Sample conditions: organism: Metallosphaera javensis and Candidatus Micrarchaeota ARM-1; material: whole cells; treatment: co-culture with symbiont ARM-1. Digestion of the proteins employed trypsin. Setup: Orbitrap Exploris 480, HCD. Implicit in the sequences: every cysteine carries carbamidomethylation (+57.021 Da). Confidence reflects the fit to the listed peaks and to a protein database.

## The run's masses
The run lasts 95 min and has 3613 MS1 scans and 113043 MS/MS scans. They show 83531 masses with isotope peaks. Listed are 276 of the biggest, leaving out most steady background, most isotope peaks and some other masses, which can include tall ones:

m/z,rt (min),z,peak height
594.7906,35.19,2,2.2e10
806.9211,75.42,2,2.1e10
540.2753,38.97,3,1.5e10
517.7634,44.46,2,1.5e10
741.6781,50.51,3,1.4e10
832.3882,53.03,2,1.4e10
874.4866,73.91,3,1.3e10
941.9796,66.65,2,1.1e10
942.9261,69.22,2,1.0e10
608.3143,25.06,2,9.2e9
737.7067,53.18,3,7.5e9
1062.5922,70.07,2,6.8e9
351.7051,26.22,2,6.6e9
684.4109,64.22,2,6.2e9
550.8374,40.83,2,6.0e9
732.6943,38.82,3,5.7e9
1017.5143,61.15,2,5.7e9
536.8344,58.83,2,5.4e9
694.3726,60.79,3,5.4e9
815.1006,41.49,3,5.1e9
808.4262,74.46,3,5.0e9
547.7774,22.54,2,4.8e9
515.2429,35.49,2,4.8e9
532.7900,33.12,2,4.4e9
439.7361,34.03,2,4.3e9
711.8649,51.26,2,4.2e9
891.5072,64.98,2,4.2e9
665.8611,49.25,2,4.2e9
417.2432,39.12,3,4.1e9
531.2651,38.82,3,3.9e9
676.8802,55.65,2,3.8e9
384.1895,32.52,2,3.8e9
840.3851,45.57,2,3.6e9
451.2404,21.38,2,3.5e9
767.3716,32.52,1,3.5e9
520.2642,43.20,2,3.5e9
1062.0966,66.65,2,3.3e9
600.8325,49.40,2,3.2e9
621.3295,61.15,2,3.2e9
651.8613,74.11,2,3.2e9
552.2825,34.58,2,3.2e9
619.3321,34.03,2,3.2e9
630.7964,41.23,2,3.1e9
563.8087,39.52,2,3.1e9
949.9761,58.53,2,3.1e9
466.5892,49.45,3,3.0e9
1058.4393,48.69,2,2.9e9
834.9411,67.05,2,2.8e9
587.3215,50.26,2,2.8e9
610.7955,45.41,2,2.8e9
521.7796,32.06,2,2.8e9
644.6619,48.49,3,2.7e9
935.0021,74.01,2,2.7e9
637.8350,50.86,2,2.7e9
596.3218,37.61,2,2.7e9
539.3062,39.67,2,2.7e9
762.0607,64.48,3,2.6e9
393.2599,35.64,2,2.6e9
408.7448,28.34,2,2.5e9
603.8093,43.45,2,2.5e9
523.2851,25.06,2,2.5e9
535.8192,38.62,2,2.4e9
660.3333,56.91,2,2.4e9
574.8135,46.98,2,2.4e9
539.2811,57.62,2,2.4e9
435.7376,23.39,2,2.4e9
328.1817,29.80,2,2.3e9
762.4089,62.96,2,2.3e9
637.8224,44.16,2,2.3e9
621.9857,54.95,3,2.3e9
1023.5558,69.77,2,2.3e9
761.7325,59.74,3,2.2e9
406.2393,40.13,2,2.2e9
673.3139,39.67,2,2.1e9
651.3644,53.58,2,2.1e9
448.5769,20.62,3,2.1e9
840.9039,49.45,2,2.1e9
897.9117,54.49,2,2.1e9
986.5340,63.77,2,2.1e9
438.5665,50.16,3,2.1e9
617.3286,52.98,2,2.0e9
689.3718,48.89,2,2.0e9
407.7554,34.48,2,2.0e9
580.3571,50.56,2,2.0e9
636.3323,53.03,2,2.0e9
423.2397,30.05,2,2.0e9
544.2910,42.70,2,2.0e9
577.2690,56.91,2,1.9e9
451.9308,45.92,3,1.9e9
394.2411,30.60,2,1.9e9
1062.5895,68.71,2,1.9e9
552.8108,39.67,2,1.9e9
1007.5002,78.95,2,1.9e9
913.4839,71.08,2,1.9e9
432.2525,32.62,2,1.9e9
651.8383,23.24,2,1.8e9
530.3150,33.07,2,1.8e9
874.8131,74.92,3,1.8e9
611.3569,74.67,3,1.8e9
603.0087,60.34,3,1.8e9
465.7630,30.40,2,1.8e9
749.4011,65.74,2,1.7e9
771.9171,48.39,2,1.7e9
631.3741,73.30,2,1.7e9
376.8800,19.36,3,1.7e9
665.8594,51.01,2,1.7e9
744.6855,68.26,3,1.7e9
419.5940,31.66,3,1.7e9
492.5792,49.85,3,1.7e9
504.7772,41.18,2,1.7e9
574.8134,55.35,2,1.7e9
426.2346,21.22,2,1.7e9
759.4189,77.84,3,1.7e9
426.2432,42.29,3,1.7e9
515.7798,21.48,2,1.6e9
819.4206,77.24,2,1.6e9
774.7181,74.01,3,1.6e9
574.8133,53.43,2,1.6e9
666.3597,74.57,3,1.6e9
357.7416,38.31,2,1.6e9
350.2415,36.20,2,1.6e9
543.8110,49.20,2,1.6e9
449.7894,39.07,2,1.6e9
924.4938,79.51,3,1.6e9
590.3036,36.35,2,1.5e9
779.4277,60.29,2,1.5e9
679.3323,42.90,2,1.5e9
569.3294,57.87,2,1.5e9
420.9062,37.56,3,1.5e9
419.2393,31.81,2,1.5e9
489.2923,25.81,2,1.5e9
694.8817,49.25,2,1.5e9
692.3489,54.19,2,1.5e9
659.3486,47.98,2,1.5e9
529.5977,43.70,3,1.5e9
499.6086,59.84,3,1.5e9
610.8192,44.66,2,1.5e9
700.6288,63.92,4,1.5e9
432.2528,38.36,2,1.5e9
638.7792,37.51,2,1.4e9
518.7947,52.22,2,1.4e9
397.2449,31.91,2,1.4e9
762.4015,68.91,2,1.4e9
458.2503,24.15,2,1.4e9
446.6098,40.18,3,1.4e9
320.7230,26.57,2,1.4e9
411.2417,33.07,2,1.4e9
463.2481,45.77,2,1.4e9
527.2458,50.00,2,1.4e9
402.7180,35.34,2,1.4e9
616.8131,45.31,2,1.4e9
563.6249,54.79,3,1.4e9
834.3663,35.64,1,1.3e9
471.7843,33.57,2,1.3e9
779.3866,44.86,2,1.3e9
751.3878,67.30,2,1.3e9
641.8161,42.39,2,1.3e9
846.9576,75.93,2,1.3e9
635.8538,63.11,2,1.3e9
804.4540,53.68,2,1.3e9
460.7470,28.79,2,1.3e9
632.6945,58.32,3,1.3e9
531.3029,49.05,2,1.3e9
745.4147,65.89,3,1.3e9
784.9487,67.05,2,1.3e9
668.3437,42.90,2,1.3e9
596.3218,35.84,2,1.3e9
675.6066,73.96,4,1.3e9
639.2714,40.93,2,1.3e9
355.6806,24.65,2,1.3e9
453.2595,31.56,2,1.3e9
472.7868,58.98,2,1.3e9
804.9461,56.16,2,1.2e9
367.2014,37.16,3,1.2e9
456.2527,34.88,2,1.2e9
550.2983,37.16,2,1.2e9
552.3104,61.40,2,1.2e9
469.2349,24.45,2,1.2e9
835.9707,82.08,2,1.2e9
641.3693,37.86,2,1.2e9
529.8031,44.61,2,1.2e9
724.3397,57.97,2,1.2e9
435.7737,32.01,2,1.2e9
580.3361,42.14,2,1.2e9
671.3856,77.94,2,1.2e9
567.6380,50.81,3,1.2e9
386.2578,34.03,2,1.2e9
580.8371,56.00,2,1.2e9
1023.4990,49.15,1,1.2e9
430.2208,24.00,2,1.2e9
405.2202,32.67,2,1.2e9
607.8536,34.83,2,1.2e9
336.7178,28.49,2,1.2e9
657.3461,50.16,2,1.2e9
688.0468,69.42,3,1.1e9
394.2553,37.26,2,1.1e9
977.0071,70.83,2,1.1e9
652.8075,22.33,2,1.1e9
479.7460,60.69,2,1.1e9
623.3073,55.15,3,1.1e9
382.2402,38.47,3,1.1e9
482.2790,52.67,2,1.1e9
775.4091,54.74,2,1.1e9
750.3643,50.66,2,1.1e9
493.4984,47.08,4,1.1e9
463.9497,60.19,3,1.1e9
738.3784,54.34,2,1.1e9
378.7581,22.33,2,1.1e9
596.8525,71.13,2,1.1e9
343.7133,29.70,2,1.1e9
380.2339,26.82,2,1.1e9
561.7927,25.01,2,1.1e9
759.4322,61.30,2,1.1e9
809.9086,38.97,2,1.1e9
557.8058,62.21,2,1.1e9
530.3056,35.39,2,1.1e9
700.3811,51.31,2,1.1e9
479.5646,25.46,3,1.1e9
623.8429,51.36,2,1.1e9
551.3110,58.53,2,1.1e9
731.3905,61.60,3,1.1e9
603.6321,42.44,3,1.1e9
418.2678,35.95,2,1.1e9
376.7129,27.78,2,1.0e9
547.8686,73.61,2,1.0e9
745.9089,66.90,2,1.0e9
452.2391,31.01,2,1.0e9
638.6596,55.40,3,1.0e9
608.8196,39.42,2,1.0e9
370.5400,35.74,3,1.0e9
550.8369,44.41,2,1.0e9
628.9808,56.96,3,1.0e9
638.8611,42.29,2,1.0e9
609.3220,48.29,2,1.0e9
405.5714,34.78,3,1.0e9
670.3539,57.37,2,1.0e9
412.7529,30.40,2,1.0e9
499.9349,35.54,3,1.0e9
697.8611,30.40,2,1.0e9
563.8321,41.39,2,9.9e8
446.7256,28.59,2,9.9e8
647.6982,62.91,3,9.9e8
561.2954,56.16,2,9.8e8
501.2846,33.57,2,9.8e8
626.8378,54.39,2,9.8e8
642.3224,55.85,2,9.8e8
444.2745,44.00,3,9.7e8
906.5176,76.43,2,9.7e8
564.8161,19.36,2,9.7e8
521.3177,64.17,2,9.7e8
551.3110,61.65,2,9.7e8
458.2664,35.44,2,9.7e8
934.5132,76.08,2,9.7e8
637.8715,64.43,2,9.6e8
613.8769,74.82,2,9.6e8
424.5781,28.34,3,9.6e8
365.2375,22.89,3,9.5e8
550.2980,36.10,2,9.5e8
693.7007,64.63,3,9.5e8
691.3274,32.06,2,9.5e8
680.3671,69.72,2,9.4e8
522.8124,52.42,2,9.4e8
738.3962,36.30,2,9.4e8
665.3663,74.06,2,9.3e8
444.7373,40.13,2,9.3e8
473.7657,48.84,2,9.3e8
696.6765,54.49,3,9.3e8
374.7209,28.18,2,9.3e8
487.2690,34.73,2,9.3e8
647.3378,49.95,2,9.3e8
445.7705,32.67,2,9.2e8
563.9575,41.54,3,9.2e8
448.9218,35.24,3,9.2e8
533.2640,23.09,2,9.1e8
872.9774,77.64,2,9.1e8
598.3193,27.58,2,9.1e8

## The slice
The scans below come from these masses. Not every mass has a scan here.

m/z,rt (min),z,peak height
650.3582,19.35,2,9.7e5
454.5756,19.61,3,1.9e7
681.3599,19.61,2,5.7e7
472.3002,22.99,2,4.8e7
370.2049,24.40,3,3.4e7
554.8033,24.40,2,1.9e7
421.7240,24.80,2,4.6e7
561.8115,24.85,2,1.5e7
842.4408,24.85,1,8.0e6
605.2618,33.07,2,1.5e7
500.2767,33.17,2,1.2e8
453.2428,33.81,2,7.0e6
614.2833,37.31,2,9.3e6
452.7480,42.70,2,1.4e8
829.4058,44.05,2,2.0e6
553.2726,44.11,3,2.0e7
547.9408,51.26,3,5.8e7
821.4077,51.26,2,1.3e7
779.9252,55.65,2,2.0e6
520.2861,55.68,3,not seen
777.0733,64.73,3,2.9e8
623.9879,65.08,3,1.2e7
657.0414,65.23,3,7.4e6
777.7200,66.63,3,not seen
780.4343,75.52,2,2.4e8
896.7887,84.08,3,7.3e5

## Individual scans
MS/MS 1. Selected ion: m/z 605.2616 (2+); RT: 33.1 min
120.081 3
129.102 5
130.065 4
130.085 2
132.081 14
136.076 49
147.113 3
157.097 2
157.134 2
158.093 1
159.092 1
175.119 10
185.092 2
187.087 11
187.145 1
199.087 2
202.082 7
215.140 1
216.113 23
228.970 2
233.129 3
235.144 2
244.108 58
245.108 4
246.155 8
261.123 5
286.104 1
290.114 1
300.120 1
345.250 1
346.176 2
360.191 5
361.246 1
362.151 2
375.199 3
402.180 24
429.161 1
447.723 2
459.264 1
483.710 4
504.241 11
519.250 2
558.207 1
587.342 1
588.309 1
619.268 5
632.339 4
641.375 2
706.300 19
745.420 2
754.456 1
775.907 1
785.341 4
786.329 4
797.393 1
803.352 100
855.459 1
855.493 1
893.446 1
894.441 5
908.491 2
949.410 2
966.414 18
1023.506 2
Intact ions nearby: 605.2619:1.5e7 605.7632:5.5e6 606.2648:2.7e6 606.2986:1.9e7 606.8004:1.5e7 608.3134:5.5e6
Fragment assignments:
mz,ion
136.076,immonium Y
157.097,PS-CO internal
158.093,y(1)-NH3+
159.092,immonium W
175.119,y(1)+
185.092,PS internal
216.113,a(2)+
233.129,YP-CO internal
244.108,b(2)+
246.155,y(2)+
261.123,YP internal
300.120,PSD internal
375.199,y(3)+
402.180,y(7)++
429.161,PSDE internal
483.710,y(8)++
504.241,y(4)+
558.207,PSDEE internal
619.268,y(5)+
706.300,y(6)+
785.341,y(7)-H2O+
786.329,y(7)-NH3+
803.352,y(7)+
966.414,y(8)+
Leading candidate: GWYPSDEEAR, very high

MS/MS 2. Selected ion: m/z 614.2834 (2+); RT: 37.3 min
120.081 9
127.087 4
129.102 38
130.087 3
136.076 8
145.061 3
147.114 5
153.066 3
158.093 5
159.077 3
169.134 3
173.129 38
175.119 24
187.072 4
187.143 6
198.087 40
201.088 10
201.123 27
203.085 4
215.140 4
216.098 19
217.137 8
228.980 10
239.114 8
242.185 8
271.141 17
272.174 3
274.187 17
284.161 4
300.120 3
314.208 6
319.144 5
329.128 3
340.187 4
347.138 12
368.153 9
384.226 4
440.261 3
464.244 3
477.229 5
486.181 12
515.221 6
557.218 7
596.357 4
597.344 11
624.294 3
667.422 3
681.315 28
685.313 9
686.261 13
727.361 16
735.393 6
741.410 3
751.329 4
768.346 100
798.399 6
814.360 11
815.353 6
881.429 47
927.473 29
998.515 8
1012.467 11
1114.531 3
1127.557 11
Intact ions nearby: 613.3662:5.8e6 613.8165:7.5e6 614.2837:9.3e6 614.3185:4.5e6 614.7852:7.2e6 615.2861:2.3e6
Fragment assignments:
mz,ion
120.081,immonium F
145.061,b(2)+
158.093,y(1)-NH3+
159.077,SA internal
173.129,IS-CO internal
175.119,y(1)+
198.087,b(3)-H2O+
201.123,IS internal
203.085,AM internal
216.098,b(3)+
319.144,a(4)+
329.128,b(4)-H2O+
347.138,b(4)+
477.229,y(4)+
624.294,y(5)+
681.315,y(6)+
768.346,y(7)+
881.429,y(8)+
1012.467,y(9)+
Leading candidate: GSAMISGFCAAR, very high

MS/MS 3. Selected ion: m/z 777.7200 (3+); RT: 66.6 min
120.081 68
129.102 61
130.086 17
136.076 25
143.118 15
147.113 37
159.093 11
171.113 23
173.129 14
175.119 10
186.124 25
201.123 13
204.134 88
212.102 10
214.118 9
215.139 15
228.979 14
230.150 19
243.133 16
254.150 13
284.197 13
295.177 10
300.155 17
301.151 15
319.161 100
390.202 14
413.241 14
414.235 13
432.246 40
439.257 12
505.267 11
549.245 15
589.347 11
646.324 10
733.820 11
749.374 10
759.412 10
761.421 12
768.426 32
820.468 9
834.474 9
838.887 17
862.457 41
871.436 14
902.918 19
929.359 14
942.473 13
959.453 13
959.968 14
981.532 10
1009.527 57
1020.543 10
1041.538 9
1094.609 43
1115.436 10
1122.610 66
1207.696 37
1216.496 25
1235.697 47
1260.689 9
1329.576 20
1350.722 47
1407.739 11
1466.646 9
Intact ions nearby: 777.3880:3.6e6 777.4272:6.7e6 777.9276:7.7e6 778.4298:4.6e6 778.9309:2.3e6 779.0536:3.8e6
Fragment assignments:
mz,ion
129.102,y(1)-H2O+
130.086,y(1)-NH3+
136.076,immonium Y
143.118,a(2)+
147.113,y(1)+
159.093,immonium W
171.113,b(2)+
284.197,b(3)+
300.155,GLE internal
390.202,y(4)+
413.241,b(4)+
733.820,y(12)++
838.887,y(14)++
902.918,y(16)++
929.359,y(8)+
959.453,y(17)++
1115.436,y(9)+
1216.496,y(10)+
1329.576,y(11)+
1466.646,y(12)+
Leading candidate: LGLEIGAPLHLTWSCYEGGEK isolated at M+1, very high

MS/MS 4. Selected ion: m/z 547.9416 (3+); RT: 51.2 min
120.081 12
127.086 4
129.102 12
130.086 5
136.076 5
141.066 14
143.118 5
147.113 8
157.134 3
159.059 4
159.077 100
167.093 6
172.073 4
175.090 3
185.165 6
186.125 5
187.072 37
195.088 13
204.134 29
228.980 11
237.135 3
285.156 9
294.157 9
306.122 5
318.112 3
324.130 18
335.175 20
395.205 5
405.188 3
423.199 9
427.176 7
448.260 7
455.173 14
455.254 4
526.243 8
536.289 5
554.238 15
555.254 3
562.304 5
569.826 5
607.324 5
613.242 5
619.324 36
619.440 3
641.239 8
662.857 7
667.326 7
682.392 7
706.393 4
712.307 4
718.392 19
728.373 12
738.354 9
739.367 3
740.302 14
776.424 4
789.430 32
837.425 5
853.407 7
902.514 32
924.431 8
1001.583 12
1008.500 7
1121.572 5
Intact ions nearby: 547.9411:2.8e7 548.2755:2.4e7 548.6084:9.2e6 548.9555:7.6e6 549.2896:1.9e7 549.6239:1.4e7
Fragment assignments:
mz,ion
129.102,y(1)-H2O+
130.086,y(1)-NH3+
147.113,y(1)+
159.077,a(2)+
167.093,GH-CO internal
172.073,GN internal
186.125,y(2)-H2O+
187.072,b(2)+
195.088,GH internal
204.134,y(2)+
237.135,HV internal
285.156,GNL internal
294.157,GHV internal
306.122,EGH-H2O internal
318.112,b(3)+
324.130,EGH internal
335.175,y(3)+
423.199,EGHV internal
448.260,y(4)+
455.173,MEGH internal
562.304,y(5)+
569.826,y(11)++
613.242,a(6)+
619.324,y(6)+
641.239,b(6)+
662.857,y(13)++
712.307,a(7)+
718.392,y(7)+
728.373,y(14)++
740.302,b(7)+
789.430,y(8)+
902.514,y(9)+
924.431,b(9)+
1001.583,y(10)+
Leading candidate: DAMEGHVIAVGNLMGK, very high

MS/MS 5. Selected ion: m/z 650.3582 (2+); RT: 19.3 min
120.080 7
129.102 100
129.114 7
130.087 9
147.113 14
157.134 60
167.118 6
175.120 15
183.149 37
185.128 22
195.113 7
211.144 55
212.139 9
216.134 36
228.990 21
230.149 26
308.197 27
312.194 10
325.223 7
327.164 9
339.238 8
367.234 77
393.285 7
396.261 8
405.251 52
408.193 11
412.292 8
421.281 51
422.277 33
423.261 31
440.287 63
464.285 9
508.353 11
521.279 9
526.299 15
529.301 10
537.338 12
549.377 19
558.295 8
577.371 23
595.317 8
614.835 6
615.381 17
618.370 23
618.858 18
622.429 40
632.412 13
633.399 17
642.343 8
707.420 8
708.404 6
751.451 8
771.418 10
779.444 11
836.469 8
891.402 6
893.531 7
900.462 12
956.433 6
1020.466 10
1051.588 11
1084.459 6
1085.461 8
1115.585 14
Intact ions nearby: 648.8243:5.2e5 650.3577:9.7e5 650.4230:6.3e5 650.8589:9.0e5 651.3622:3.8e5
Fragment assignments:
mz,ion
129.102,y(1)-H2O+
130.087,y(1)-NH3+
147.113,y(1)+
157.134,a(2)+
167.118,b(2)-H2O+
185.128,b(2)+
230.149,y(2)-CH4SO+
408.193,y(3)+
521.279,y(4)+
526.299,y(9)-CH4SO++
529.301,b(5)+
558.295,y(9)++
614.835,y(10)++
707.420,y(6)-CH4SO+
751.451,a(7)+
771.418,y(6)+
779.444,b(7)+
836.469,y(7)-CH4SO+
900.462,y(7)+
1051.588,y(9)-CH4SO+
1115.585,y(9)+
Leading candidate: AISKEHILNM[+15.9949]K, very high

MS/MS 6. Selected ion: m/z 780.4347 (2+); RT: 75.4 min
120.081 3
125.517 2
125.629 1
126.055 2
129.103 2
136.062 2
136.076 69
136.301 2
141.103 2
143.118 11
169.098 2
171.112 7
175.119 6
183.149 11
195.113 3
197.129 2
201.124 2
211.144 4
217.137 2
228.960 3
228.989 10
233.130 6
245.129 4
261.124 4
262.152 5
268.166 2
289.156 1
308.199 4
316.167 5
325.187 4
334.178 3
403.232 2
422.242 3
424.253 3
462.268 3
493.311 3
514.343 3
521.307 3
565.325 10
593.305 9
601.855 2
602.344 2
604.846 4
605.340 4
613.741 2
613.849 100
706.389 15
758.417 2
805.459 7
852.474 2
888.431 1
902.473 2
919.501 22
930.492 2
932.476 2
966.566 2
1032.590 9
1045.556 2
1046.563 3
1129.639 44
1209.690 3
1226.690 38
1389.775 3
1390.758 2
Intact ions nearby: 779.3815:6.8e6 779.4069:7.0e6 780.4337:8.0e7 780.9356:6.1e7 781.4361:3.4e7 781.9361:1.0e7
Fragment assignments:
mz,ion
136.076,immonium Y
143.118,a(2)+
171.112,b(2)+
175.119,y(1)+
183.149,PI-CO internal
195.113,PP internal
201.124,SL internal
211.144,PI internal
233.130,YP-CO internal
245.129,y(2)-NH3+
261.124,YP internal
262.152,y(2)+
308.199,PPI internal
316.167,b(3)-H2O+
325.187,PIN internal
334.178,b(3)+
403.232,y(7)++
422.242,PPIN internal
424.253,PINV internal
462.268,y(4)+
521.307,PPINV internal
565.325,y(10)++
593.305,y(5)+
604.846,y(11)-H2O++
605.340,y(11)-NH3++
613.849,y(11)++
706.389,y(6)+
805.459,y(7)+
902.473,y(8)-NH3+
919.501,y(8)+
1032.590,y(9)+
1129.639,y(10)+
1209.690,y(11)-NH3+
1226.690,y(11)+
1389.775,y(12)+
Leading candidate: GIYPPINVLMSLSR, very high

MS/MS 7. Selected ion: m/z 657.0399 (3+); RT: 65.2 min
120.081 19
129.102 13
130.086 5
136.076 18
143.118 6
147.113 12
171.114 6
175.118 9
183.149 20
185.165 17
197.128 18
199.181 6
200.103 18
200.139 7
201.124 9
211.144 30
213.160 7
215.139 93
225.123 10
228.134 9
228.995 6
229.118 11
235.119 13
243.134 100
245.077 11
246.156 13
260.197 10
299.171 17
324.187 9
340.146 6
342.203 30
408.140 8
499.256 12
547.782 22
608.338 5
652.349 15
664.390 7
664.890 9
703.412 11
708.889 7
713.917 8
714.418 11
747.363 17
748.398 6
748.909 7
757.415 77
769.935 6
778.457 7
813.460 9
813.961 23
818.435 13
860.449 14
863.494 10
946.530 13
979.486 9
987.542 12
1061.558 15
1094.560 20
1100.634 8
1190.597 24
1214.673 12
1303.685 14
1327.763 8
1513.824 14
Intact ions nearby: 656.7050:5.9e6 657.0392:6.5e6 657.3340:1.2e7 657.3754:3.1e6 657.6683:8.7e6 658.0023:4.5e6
Fragment assignments:
mz,ion
175.118,y(1)+
183.149,IP-CO internal
185.165,VI-CO internal
200.139,LN-CO internal
201.124,SL internal
211.144,IP internal
213.160,VI internal
215.139,a(2)+
225.123,b(2)-H2O+
228.134,LN internal
229.118,EV internal
243.134,b(2)+
245.077,ED internal
324.187,b(3)-H2O+
342.203,b(3)+
652.349,y(11)++
703.412,y(6)+
708.889,y(12)++
748.909,y(13)-NH3++
757.415,y(13)++
813.961,y(14)++
818.435,y(7)+
863.494,y(15)++
946.530,y(8)+
1061.558,y(9)+
1190.597,y(10)+
1303.685,y(11)+
1513.824,y(13)+
Leading candidate: IEVIPLIEDKDSLLNTR isolated at M+1, very high

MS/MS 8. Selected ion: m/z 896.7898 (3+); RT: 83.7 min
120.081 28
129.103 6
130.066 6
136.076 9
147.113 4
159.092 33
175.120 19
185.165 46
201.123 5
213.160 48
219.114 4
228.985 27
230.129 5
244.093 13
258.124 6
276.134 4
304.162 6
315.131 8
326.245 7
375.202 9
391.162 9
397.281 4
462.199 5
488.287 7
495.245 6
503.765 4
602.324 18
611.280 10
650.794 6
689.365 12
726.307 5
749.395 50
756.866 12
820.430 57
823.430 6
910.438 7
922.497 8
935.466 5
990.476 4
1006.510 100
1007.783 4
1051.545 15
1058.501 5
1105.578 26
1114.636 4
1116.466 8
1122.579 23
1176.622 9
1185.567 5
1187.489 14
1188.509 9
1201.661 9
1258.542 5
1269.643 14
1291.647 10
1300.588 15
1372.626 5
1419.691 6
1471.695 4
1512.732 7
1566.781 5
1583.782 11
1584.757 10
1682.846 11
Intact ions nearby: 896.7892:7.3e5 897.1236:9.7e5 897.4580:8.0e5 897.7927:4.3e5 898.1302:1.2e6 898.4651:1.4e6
Fragment assignments: no assignments
Leading candidate: no confident match

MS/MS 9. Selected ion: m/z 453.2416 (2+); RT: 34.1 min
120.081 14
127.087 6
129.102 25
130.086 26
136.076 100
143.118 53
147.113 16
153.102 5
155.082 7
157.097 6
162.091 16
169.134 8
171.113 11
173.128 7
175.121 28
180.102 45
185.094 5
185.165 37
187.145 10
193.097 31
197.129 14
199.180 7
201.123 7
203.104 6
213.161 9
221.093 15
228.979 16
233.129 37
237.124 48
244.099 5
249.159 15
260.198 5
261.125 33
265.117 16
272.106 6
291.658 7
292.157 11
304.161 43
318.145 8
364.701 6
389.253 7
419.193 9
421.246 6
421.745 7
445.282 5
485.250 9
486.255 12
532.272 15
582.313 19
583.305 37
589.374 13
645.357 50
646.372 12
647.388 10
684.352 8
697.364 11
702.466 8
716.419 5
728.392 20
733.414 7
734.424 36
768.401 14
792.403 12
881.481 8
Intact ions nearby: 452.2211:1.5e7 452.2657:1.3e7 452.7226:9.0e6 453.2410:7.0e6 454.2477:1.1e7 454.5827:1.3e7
Fragment assignments:
mz,ion
175.121,y(1)+
197.129,b(2)-CH4SO+
233.129,a(2)+
261.125,b(2)+
304.161,y(2)+
419.193,y(3)+
421.246,parent-CH4SO++
532.272,y(4)+
645.357,y(5)+
728.392,y(6)-CH4SO+
792.403,y(6)+
Leading candidate: IM[+15.9949]ILDER, high

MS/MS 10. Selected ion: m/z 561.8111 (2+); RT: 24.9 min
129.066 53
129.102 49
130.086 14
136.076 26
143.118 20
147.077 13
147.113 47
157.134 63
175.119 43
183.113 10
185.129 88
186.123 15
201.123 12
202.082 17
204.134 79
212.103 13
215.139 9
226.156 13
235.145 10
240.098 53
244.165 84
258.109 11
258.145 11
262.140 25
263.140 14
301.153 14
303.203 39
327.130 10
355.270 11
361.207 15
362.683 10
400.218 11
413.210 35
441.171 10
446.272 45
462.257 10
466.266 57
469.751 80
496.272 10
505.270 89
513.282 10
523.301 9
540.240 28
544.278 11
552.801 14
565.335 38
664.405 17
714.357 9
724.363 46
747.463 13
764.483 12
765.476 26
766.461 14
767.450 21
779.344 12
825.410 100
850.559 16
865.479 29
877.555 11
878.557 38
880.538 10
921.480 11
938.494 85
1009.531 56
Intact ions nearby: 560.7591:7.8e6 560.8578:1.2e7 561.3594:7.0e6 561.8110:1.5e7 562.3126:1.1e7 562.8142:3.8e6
Fragment assignments:
mz,ion
136.076,immonium Y
157.134,a(2)+
175.119,y(1)+
185.129,b(2)+
215.139,LT internal
258.145,DK[+14.0157] internal
362.683,y(5)++
413.210,y(6)++
446.272,y(3)+
469.751,y(7)++
505.270,y(8)++
544.278,y(4)-NH3+
552.801,parent-H2O++
724.363,y(5)+
825.410,y(6)+
938.494,y(7)+
1009.531,y(8)+
Leading candidate: IALTYDK[+14.0157]ER, low; or IALTYDKE[+14.0157]R, very low

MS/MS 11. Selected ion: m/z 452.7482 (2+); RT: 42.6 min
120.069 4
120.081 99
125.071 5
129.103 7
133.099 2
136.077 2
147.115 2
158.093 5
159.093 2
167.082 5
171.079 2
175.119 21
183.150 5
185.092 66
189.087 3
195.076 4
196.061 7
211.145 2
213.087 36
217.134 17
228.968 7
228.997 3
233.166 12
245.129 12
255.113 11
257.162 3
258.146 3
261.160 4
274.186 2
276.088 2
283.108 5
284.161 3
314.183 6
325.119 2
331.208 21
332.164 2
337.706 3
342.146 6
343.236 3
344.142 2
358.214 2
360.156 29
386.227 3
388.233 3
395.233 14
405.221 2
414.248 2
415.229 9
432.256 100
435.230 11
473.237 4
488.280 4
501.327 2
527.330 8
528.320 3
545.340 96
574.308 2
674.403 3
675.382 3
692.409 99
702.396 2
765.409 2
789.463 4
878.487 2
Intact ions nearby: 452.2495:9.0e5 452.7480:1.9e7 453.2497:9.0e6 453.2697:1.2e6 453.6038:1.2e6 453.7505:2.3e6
Fragment assignments:
mz,ion
120.081,immonium F
158.093,y(1)-NH3+
175.119,y(1)+
185.092,a(2)+
195.076,b(2)-H2O+
213.087,b(2)+
217.134,PF-CO internal
233.166,FL-CO internal
245.129,PF internal
257.162,y(2)-NH3+
258.146,TGV internal
261.160,FL internal
274.186,y(2)+
314.183,y(3)-NH3+
331.208,y(3)+
332.164,a(3)+
337.706,y(6)-H2O++
342.146,b(3)-H2O+
358.214,PFL internal
360.156,b(3)+
386.227,y(7)-H2O++
395.233,y(7)++
414.248,y(4)-H2O+
415.229,y(4)-NH3+
432.256,y(4)+
473.237,b(4)+
527.330,y(5)-H2O+
528.320,y(5)-NH3+
545.340,y(5)+
674.403,y(6)-H2O+
675.382,y(6)-NH3+
692.409,y(6)+
789.463,y(7)+
Leading candidate: DPFLTGVR, very high

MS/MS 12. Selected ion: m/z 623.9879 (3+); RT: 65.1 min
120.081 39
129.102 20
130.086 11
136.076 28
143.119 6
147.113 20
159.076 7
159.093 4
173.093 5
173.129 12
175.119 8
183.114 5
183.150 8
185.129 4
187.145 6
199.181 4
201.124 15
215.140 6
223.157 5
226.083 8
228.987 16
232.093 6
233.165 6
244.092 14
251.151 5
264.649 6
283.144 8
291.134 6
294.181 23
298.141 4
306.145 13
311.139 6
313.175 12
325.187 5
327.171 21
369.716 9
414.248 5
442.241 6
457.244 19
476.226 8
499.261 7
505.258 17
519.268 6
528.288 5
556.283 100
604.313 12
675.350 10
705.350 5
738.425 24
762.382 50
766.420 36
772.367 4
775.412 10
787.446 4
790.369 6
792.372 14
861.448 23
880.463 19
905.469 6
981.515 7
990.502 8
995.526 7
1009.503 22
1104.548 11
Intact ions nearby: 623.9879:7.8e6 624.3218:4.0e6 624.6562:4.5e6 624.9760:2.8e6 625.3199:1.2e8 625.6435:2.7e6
Fragment assignments:
mz,ion
120.081,immonium F
129.102,y(1)-H2O+
130.086,y(1)-NH3+
136.076,immonium Y
147.113,y(1)+
159.076,SA internal
226.083,NE-H2O internal
244.092,NE internal
283.144,FY-CO internal
294.181,y(2)+
306.145,SAF internal
311.139,FY internal
325.187,PLN internal
327.171,b(7)++
414.248,a(4)+
442.241,b(4)+
457.244,y(3)+
499.261,b(5)+
505.258,b(10)++
528.288,a(6)+
556.283,b(6)+
604.313,y(4)+
675.350,y(5)+
738.425,a(8)+
762.382,y(6)+
766.420,b(8)+
861.448,y(7)+
880.463,b(9)+
981.515,a(10)+
1009.503,b(10)+
Leading candidate: DRGIGGPLNEVSAFYFK, very high

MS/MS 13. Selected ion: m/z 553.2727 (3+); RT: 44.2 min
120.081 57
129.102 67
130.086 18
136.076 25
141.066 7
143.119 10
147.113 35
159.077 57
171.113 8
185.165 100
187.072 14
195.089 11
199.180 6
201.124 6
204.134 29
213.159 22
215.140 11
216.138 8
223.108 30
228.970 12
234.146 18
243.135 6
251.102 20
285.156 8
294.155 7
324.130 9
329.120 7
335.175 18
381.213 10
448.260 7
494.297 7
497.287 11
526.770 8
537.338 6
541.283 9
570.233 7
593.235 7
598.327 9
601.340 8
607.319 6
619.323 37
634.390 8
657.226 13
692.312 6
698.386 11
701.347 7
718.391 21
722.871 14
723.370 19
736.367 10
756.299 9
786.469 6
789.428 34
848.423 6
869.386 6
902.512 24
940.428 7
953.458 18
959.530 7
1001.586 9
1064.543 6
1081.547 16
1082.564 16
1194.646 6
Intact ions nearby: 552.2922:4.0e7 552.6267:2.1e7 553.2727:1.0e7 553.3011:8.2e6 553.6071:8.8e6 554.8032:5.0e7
Against scan 4, this peptide measures about 15.99 Da heavier. Shared peaks include scan 4's y(2)+, y(3)+, y(4)+, y(6)+, y(7)+, y(8)+, y(9)+ and y(10)+. Moved by the same mass, divided by the ion's charge: that scan's b(6)+ to 657.226, b(7)+ to 756.299, b(9)+ to 940.428, y(14)++ to 736.367.
Fragment assignments:
mz,ion
129.102,y(1)-H2O+
130.086,y(1)-NH3+
147.113,y(1)+
159.077,a(2)+
187.072,b(2)+
204.134,y(2)+
285.156,GNL internal
294.155,GHV internal
324.130,EGH internal
329.120,b(6)++
335.175,y(3)+
448.260,y(4)+
593.235,b(6)-CH4SO+
598.327,y(12)++
619.323,y(6)+
657.226,b(6)+
718.391,y(7)+
736.367,y(14)++
756.299,b(7)+
789.428,y(8)+
869.386,b(8)+
902.512,y(9)+
940.428,b(9)+
1001.586,y(10)+
Leading candidate: DAM[+15.9949]EGHVIAVGNLMGK, very high

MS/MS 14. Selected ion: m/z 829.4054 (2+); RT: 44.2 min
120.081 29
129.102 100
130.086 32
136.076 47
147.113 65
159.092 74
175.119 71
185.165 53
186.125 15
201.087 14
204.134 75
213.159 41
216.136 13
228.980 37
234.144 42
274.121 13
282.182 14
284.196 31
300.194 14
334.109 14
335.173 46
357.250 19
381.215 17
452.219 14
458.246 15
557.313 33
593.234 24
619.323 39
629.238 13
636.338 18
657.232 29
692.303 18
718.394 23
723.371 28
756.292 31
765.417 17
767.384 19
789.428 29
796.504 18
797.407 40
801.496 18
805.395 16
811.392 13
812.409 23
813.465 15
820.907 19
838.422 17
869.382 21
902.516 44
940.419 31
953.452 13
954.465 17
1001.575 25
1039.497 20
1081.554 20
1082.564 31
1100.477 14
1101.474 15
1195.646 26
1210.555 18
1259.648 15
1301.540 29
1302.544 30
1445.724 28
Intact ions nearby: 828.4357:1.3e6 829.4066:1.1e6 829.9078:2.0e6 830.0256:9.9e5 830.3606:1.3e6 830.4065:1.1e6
Same neutral mass as scan 13, in a different charge state and at about the same time. The peaks in common include that scan's y(1)+, y(2)+, y(3)+, y(6)+, y(7)+, y(8)+, y(9)+ and y(10)+.
Fragment assignments:
mz,ion
129.102,y(1)-H2O+
130.086,y(1)-NH3+
147.113,y(1)+
186.125,y(2)-H2O+
204.134,y(2)+
284.196,VIA internal
334.109,b(3)+
335.173,y(3)+
593.234,b(6)-CH4SO+
619.323,y(6)+
629.238,a(6)+
657.232,b(6)+
692.303,b(7)-CH4SO+
718.394,y(7)+
756.292,b(7)+
789.428,y(8)+
797.407,parent-CH4SO++
820.907,parent-NH3++
869.382,b(8)+
902.516,y(9)+
940.419,b(9)+
1001.575,y(10)+
1039.497,b(10)+
1195.646,y(12)+
1210.555,b(12)+
Leading candidate: DAM[+15.9949]EGHVIAVGNLMGK, very high

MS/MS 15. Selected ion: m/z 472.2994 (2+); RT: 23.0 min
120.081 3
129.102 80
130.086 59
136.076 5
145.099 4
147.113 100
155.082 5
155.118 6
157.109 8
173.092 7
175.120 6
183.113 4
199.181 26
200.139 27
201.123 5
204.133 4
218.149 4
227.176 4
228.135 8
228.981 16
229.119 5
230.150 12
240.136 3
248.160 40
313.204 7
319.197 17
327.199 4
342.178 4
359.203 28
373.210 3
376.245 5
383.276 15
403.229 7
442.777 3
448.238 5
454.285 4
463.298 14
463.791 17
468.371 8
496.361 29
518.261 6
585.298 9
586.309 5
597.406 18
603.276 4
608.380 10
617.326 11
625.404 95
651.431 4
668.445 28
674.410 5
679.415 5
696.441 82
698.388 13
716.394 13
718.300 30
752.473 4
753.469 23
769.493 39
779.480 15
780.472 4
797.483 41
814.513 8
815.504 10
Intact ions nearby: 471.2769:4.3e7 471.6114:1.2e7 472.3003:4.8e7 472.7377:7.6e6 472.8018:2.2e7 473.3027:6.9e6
Fragment assignments:
mz,ion
129.102,y(1)-H2O+
130.086,y(1)-NH3+
145.099,AT-CO internal
147.113,y(1)+
155.082,AT-H2O internal
173.092,AT internal
199.181,IL-CO internal
227.176,IL internal
230.150,y(2)-H2O+
248.160,y(2)+
313.204,b(5)++
319.197,y(3)+
383.276,b(3)+
448.238,y(4)+
463.298,parent-H2O++
463.791,parent-NH3++
496.361,b(4)+
597.406,a(5)+
608.380,b(5)-NH3+
625.404,b(5)+
668.445,a(6)+
674.410,y(6)+
679.415,b(6)-NH3+
696.441,b(6)+
769.493,a(7)+
779.480,b(7)-H2O+
797.483,b(7)+
Leading candidate: RILIEATK, very high

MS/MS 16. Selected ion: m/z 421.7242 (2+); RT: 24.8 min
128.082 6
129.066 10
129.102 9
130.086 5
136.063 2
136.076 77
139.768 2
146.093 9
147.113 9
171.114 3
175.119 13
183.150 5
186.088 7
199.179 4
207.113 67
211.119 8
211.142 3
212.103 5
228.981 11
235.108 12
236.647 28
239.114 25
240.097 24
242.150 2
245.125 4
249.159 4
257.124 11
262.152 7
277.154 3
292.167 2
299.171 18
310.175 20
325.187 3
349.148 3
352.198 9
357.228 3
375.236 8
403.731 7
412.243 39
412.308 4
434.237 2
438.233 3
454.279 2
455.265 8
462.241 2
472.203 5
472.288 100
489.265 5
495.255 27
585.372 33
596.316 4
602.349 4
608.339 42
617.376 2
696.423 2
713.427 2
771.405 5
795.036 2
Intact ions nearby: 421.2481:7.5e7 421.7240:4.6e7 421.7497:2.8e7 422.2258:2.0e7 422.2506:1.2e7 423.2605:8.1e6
Fragment assignments:
mz,ion
129.102,y(1)-H2O+
130.086,y(1)-NH3+
136.076,immonium Y
147.113,y(1)+
207.113,a(2)+
235.108,b(2)+
292.167,y(2)-H2O+
299.171,LGQ internal
310.175,y(2)+
349.148,GQY internal
438.233,y(3)+
495.255,y(4)+
608.339,y(5)+
771.405,y(6)+
Leading candidate: AYLGQYK, very high

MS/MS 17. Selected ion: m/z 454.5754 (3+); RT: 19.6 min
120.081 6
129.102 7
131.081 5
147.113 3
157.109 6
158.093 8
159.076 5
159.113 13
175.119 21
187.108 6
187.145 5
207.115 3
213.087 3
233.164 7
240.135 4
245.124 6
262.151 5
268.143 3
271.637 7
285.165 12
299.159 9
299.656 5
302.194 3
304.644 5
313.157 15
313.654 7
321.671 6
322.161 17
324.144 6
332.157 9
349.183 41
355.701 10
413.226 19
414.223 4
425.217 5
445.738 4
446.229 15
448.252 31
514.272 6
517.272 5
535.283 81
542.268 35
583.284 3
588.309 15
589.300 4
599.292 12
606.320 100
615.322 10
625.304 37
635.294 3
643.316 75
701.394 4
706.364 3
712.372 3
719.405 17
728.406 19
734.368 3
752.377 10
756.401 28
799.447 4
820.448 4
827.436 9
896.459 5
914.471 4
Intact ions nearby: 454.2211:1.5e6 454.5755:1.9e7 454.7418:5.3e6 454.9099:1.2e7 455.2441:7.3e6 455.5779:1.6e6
Fragment assignments: no assignments
Leading candidate: unidentified

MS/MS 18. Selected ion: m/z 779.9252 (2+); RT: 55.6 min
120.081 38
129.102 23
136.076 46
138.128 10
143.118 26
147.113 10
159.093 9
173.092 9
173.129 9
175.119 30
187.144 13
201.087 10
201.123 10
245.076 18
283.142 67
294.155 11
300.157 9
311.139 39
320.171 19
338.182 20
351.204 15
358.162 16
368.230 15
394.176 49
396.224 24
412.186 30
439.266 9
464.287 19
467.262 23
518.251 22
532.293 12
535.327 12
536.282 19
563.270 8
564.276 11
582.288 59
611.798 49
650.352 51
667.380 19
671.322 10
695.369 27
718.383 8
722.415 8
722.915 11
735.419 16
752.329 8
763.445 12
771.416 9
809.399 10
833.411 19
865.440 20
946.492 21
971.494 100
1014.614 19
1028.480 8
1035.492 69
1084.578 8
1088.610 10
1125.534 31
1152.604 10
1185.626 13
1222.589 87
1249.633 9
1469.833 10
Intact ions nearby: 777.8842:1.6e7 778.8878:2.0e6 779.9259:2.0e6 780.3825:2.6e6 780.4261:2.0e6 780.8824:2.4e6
Fragment assignments:
mz,ion
175.119,y(1)+
245.076,b(2)+
358.162,b(3)+
722.415,y(12)++
722.915,y(12)++ isotope
771.416,parent-NH3++
833.411,y(7)+
946.492,y(8)+
1088.610,y(9)+
Leading candidate: DEILK[+14.0157]ILESSQNR, low

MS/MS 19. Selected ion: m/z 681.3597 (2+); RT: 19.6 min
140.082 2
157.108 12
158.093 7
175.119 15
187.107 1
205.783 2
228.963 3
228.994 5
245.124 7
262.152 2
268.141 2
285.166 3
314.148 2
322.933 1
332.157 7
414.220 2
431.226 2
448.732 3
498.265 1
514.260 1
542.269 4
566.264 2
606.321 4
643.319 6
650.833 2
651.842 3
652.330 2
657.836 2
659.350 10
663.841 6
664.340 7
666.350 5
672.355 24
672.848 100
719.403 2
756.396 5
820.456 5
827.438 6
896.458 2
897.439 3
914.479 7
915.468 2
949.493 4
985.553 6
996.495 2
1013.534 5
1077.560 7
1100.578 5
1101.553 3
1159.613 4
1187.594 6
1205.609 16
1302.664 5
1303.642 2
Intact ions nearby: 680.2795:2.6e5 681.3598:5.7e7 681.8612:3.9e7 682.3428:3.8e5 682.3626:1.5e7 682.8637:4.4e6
Fragment assignments: no assignments
Leading candidate: no reliable match

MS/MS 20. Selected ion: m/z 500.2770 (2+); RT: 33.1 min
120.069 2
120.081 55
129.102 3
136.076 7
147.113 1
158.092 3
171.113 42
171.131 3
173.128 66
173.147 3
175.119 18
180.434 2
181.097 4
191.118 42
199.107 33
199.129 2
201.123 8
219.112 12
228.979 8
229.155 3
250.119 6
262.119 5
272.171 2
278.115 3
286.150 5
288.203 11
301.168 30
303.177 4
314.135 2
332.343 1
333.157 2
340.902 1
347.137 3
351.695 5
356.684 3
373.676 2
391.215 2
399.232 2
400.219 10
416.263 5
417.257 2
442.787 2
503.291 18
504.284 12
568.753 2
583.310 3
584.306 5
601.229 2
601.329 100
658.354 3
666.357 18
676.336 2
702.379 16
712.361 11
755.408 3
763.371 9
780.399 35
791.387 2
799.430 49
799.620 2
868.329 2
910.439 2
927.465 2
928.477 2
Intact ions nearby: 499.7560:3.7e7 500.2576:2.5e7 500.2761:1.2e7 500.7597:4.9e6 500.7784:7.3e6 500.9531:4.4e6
Fragment assignments:
mz,ion
158.092,y(1)-NH3+
171.113,PT-CO internal
173.128,a(2)+
175.119,y(1)+
181.097,PT-H2O internal
199.107,PT internal
201.123,b(2)+
288.203,y(2)+
301.168,y(5)++
314.135,PSE internal
351.695,y(6)++
391.215,y(7)-H2O++
400.219,y(7)++
504.284,y(4)+
583.310,b(6)+
584.306,y(5)-NH3+
601.329,y(5)+
702.379,y(6)+
712.361,b(7)+
799.430,y(7)+
Leading candidate: SLPTPSEIR, very high
Likely interfering peptide: AFNYSLQR/2 at m/z 499.76, with b(2)+ 219.112, y(2)+ 303.177, b(3)+ 333.157, y(3)+ 416.263, y(4)+ 503.291, y(5)+ 666.357, y(6)+ 780.399, y(7)+ 927.465

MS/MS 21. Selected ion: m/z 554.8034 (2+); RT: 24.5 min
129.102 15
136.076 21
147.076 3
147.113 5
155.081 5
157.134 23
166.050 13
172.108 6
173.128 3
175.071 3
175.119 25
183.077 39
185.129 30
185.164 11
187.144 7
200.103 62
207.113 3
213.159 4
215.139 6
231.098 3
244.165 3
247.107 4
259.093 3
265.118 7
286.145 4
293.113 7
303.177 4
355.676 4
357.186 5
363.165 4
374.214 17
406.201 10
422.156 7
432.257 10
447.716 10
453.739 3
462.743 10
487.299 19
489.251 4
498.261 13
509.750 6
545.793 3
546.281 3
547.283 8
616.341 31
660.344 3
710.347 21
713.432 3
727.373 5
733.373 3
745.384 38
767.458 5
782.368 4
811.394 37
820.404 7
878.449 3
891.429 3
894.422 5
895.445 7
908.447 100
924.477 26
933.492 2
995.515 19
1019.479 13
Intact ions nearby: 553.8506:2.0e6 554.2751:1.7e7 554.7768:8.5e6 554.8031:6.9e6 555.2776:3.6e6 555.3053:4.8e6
Fragment assignments:
mz,ion
136.076,immonium Y
157.134,a(2)+
175.119,y(1)+
185.129,b(2)+
355.676,y(5)++
406.201,y(6)++
432.257,y(3)+
453.739,y(7)-H2O++
462.743,y(7)++
489.251,y(8)-H2O++
498.261,y(8)++
545.793,parent-H2O++
547.283,y(4)+
710.347,y(5)+
811.394,y(6)+
924.477,y(7)+
995.515,y(8)+
Leading candidate: IALTYDKER, very high

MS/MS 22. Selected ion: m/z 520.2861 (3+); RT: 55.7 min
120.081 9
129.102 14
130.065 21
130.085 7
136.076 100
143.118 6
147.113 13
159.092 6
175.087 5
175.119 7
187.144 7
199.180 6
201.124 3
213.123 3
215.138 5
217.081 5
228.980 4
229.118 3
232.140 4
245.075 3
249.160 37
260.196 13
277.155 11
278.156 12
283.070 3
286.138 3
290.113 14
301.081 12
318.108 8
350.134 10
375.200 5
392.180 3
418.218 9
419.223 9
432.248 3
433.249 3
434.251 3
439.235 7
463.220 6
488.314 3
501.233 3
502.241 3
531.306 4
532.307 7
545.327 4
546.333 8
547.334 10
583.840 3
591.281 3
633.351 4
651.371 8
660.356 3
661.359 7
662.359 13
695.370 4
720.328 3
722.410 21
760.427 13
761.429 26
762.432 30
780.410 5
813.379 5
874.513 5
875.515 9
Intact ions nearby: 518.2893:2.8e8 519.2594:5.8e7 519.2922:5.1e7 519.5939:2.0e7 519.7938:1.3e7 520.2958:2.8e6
Fragment assignments:
mz,ion
175.119,y(1)+
217.081,a(2)+
245.075,b(2)+
591.281,y(5)+
720.328,y(6)+
722.410,y(12)++
Leading candidate: DEILK[+14.0157]ILESSQNR, very low; or DRLFRPNEERVK, very low

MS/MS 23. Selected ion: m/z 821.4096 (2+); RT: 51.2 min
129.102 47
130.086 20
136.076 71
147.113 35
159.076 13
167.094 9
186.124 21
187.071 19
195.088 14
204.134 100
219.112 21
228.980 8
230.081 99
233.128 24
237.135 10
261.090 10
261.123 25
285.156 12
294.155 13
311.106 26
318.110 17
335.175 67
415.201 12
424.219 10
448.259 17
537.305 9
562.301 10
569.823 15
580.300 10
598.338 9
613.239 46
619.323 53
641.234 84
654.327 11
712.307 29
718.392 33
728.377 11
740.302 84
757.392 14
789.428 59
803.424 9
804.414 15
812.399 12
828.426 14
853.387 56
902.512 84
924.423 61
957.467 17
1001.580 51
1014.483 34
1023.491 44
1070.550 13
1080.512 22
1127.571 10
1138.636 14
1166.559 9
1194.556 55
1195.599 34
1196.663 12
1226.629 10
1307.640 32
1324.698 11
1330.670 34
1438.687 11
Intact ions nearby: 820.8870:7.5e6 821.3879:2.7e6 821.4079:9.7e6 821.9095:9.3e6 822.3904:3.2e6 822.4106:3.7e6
Same neutral mass as scan 4, in a different charge state and at about the same time. The peaks in common include scan 4's y(5)+, y(6)+, y(7)+, y(8)+, y(9)+, y(10)+, y(11)++ and y(14)++.
Fragment assignments:
mz,ion
129.102,y(1)-H2O+
130.086,y(1)-NH3+
147.113,y(1)+
159.076,a(2)+
167.094,GH-CO internal
186.124,y(2)-H2O+
187.071,b(2)+
195.088,GH internal
204.134,y(2)+
237.135,HV internal
261.090,ME internal
285.156,GNL internal
294.155,GHV internal
318.110,b(3)+
335.175,y(3)+
448.259,y(4)+
562.301,y(5)+
569.823,y(11)++
598.338,y(12)++
613.239,a(6)+
619.323,y(6)+
641.234,b(6)+
654.327,b(13)++
712.307,a(7)+
718.392,y(7)+
728.377,y(14)++
740.302,b(7)+
789.428,y(8)+
812.399,parent-H2O++
853.387,b(8)+
902.512,y(9)+
924.423,b(9)+
1001.580,y(10)+
1023.491,b(10)+
1080.512,b(11)+
1138.636,y(11)+
1166.559,a(12)+
1194.556,b(12)+
1307.640,b(13)+
1324.698,y(13)+
1438.687,b(14)+
Leading candidate: DAMEGHVIAVGNLMGK, very high

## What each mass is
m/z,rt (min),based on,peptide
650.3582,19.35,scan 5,AISKEHILNM[+15.9949]K
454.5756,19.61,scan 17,unknown
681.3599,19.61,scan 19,unknown
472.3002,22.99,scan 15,RILIEATK
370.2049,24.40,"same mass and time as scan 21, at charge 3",IALTYDKER
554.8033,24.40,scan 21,IALTYDKER
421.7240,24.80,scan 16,AYLGQYK
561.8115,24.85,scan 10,IALTYDK[+14.0157]ER (site uncertain)
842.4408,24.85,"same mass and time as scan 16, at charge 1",AYLGQYK
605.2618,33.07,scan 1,GWYPSDEEAR
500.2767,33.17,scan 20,SLPTPSEIR
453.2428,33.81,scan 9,IM[+15.9949]ILDER
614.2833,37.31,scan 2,GSAMISGFCAAR
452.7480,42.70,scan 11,DPFLTGVR
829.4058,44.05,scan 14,DAM[+15.9949]EGHVIAVGNLMGK
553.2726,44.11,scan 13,DAM[+15.9949]EGHVIAVGNLMGK
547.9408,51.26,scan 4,DAMEGHVIAVGNLMGK
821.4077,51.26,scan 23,DAMEGHVIAVGNLMGK
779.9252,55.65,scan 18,DEILK[+14.0157]ILESSQNR (only a guess)
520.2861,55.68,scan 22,DEILK[+14.0157]ILESSQNR (only a guess)
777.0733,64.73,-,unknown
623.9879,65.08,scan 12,DRGIGGPLNEVSAFYFK
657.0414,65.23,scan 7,IEVIPLIEDKDSLLNTR isolated at M+1
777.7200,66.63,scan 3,LGLEIGAPLHLTWSCYEGGEK isolated at M+1
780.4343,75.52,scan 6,GIYPPINVLMSLSR
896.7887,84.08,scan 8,unknown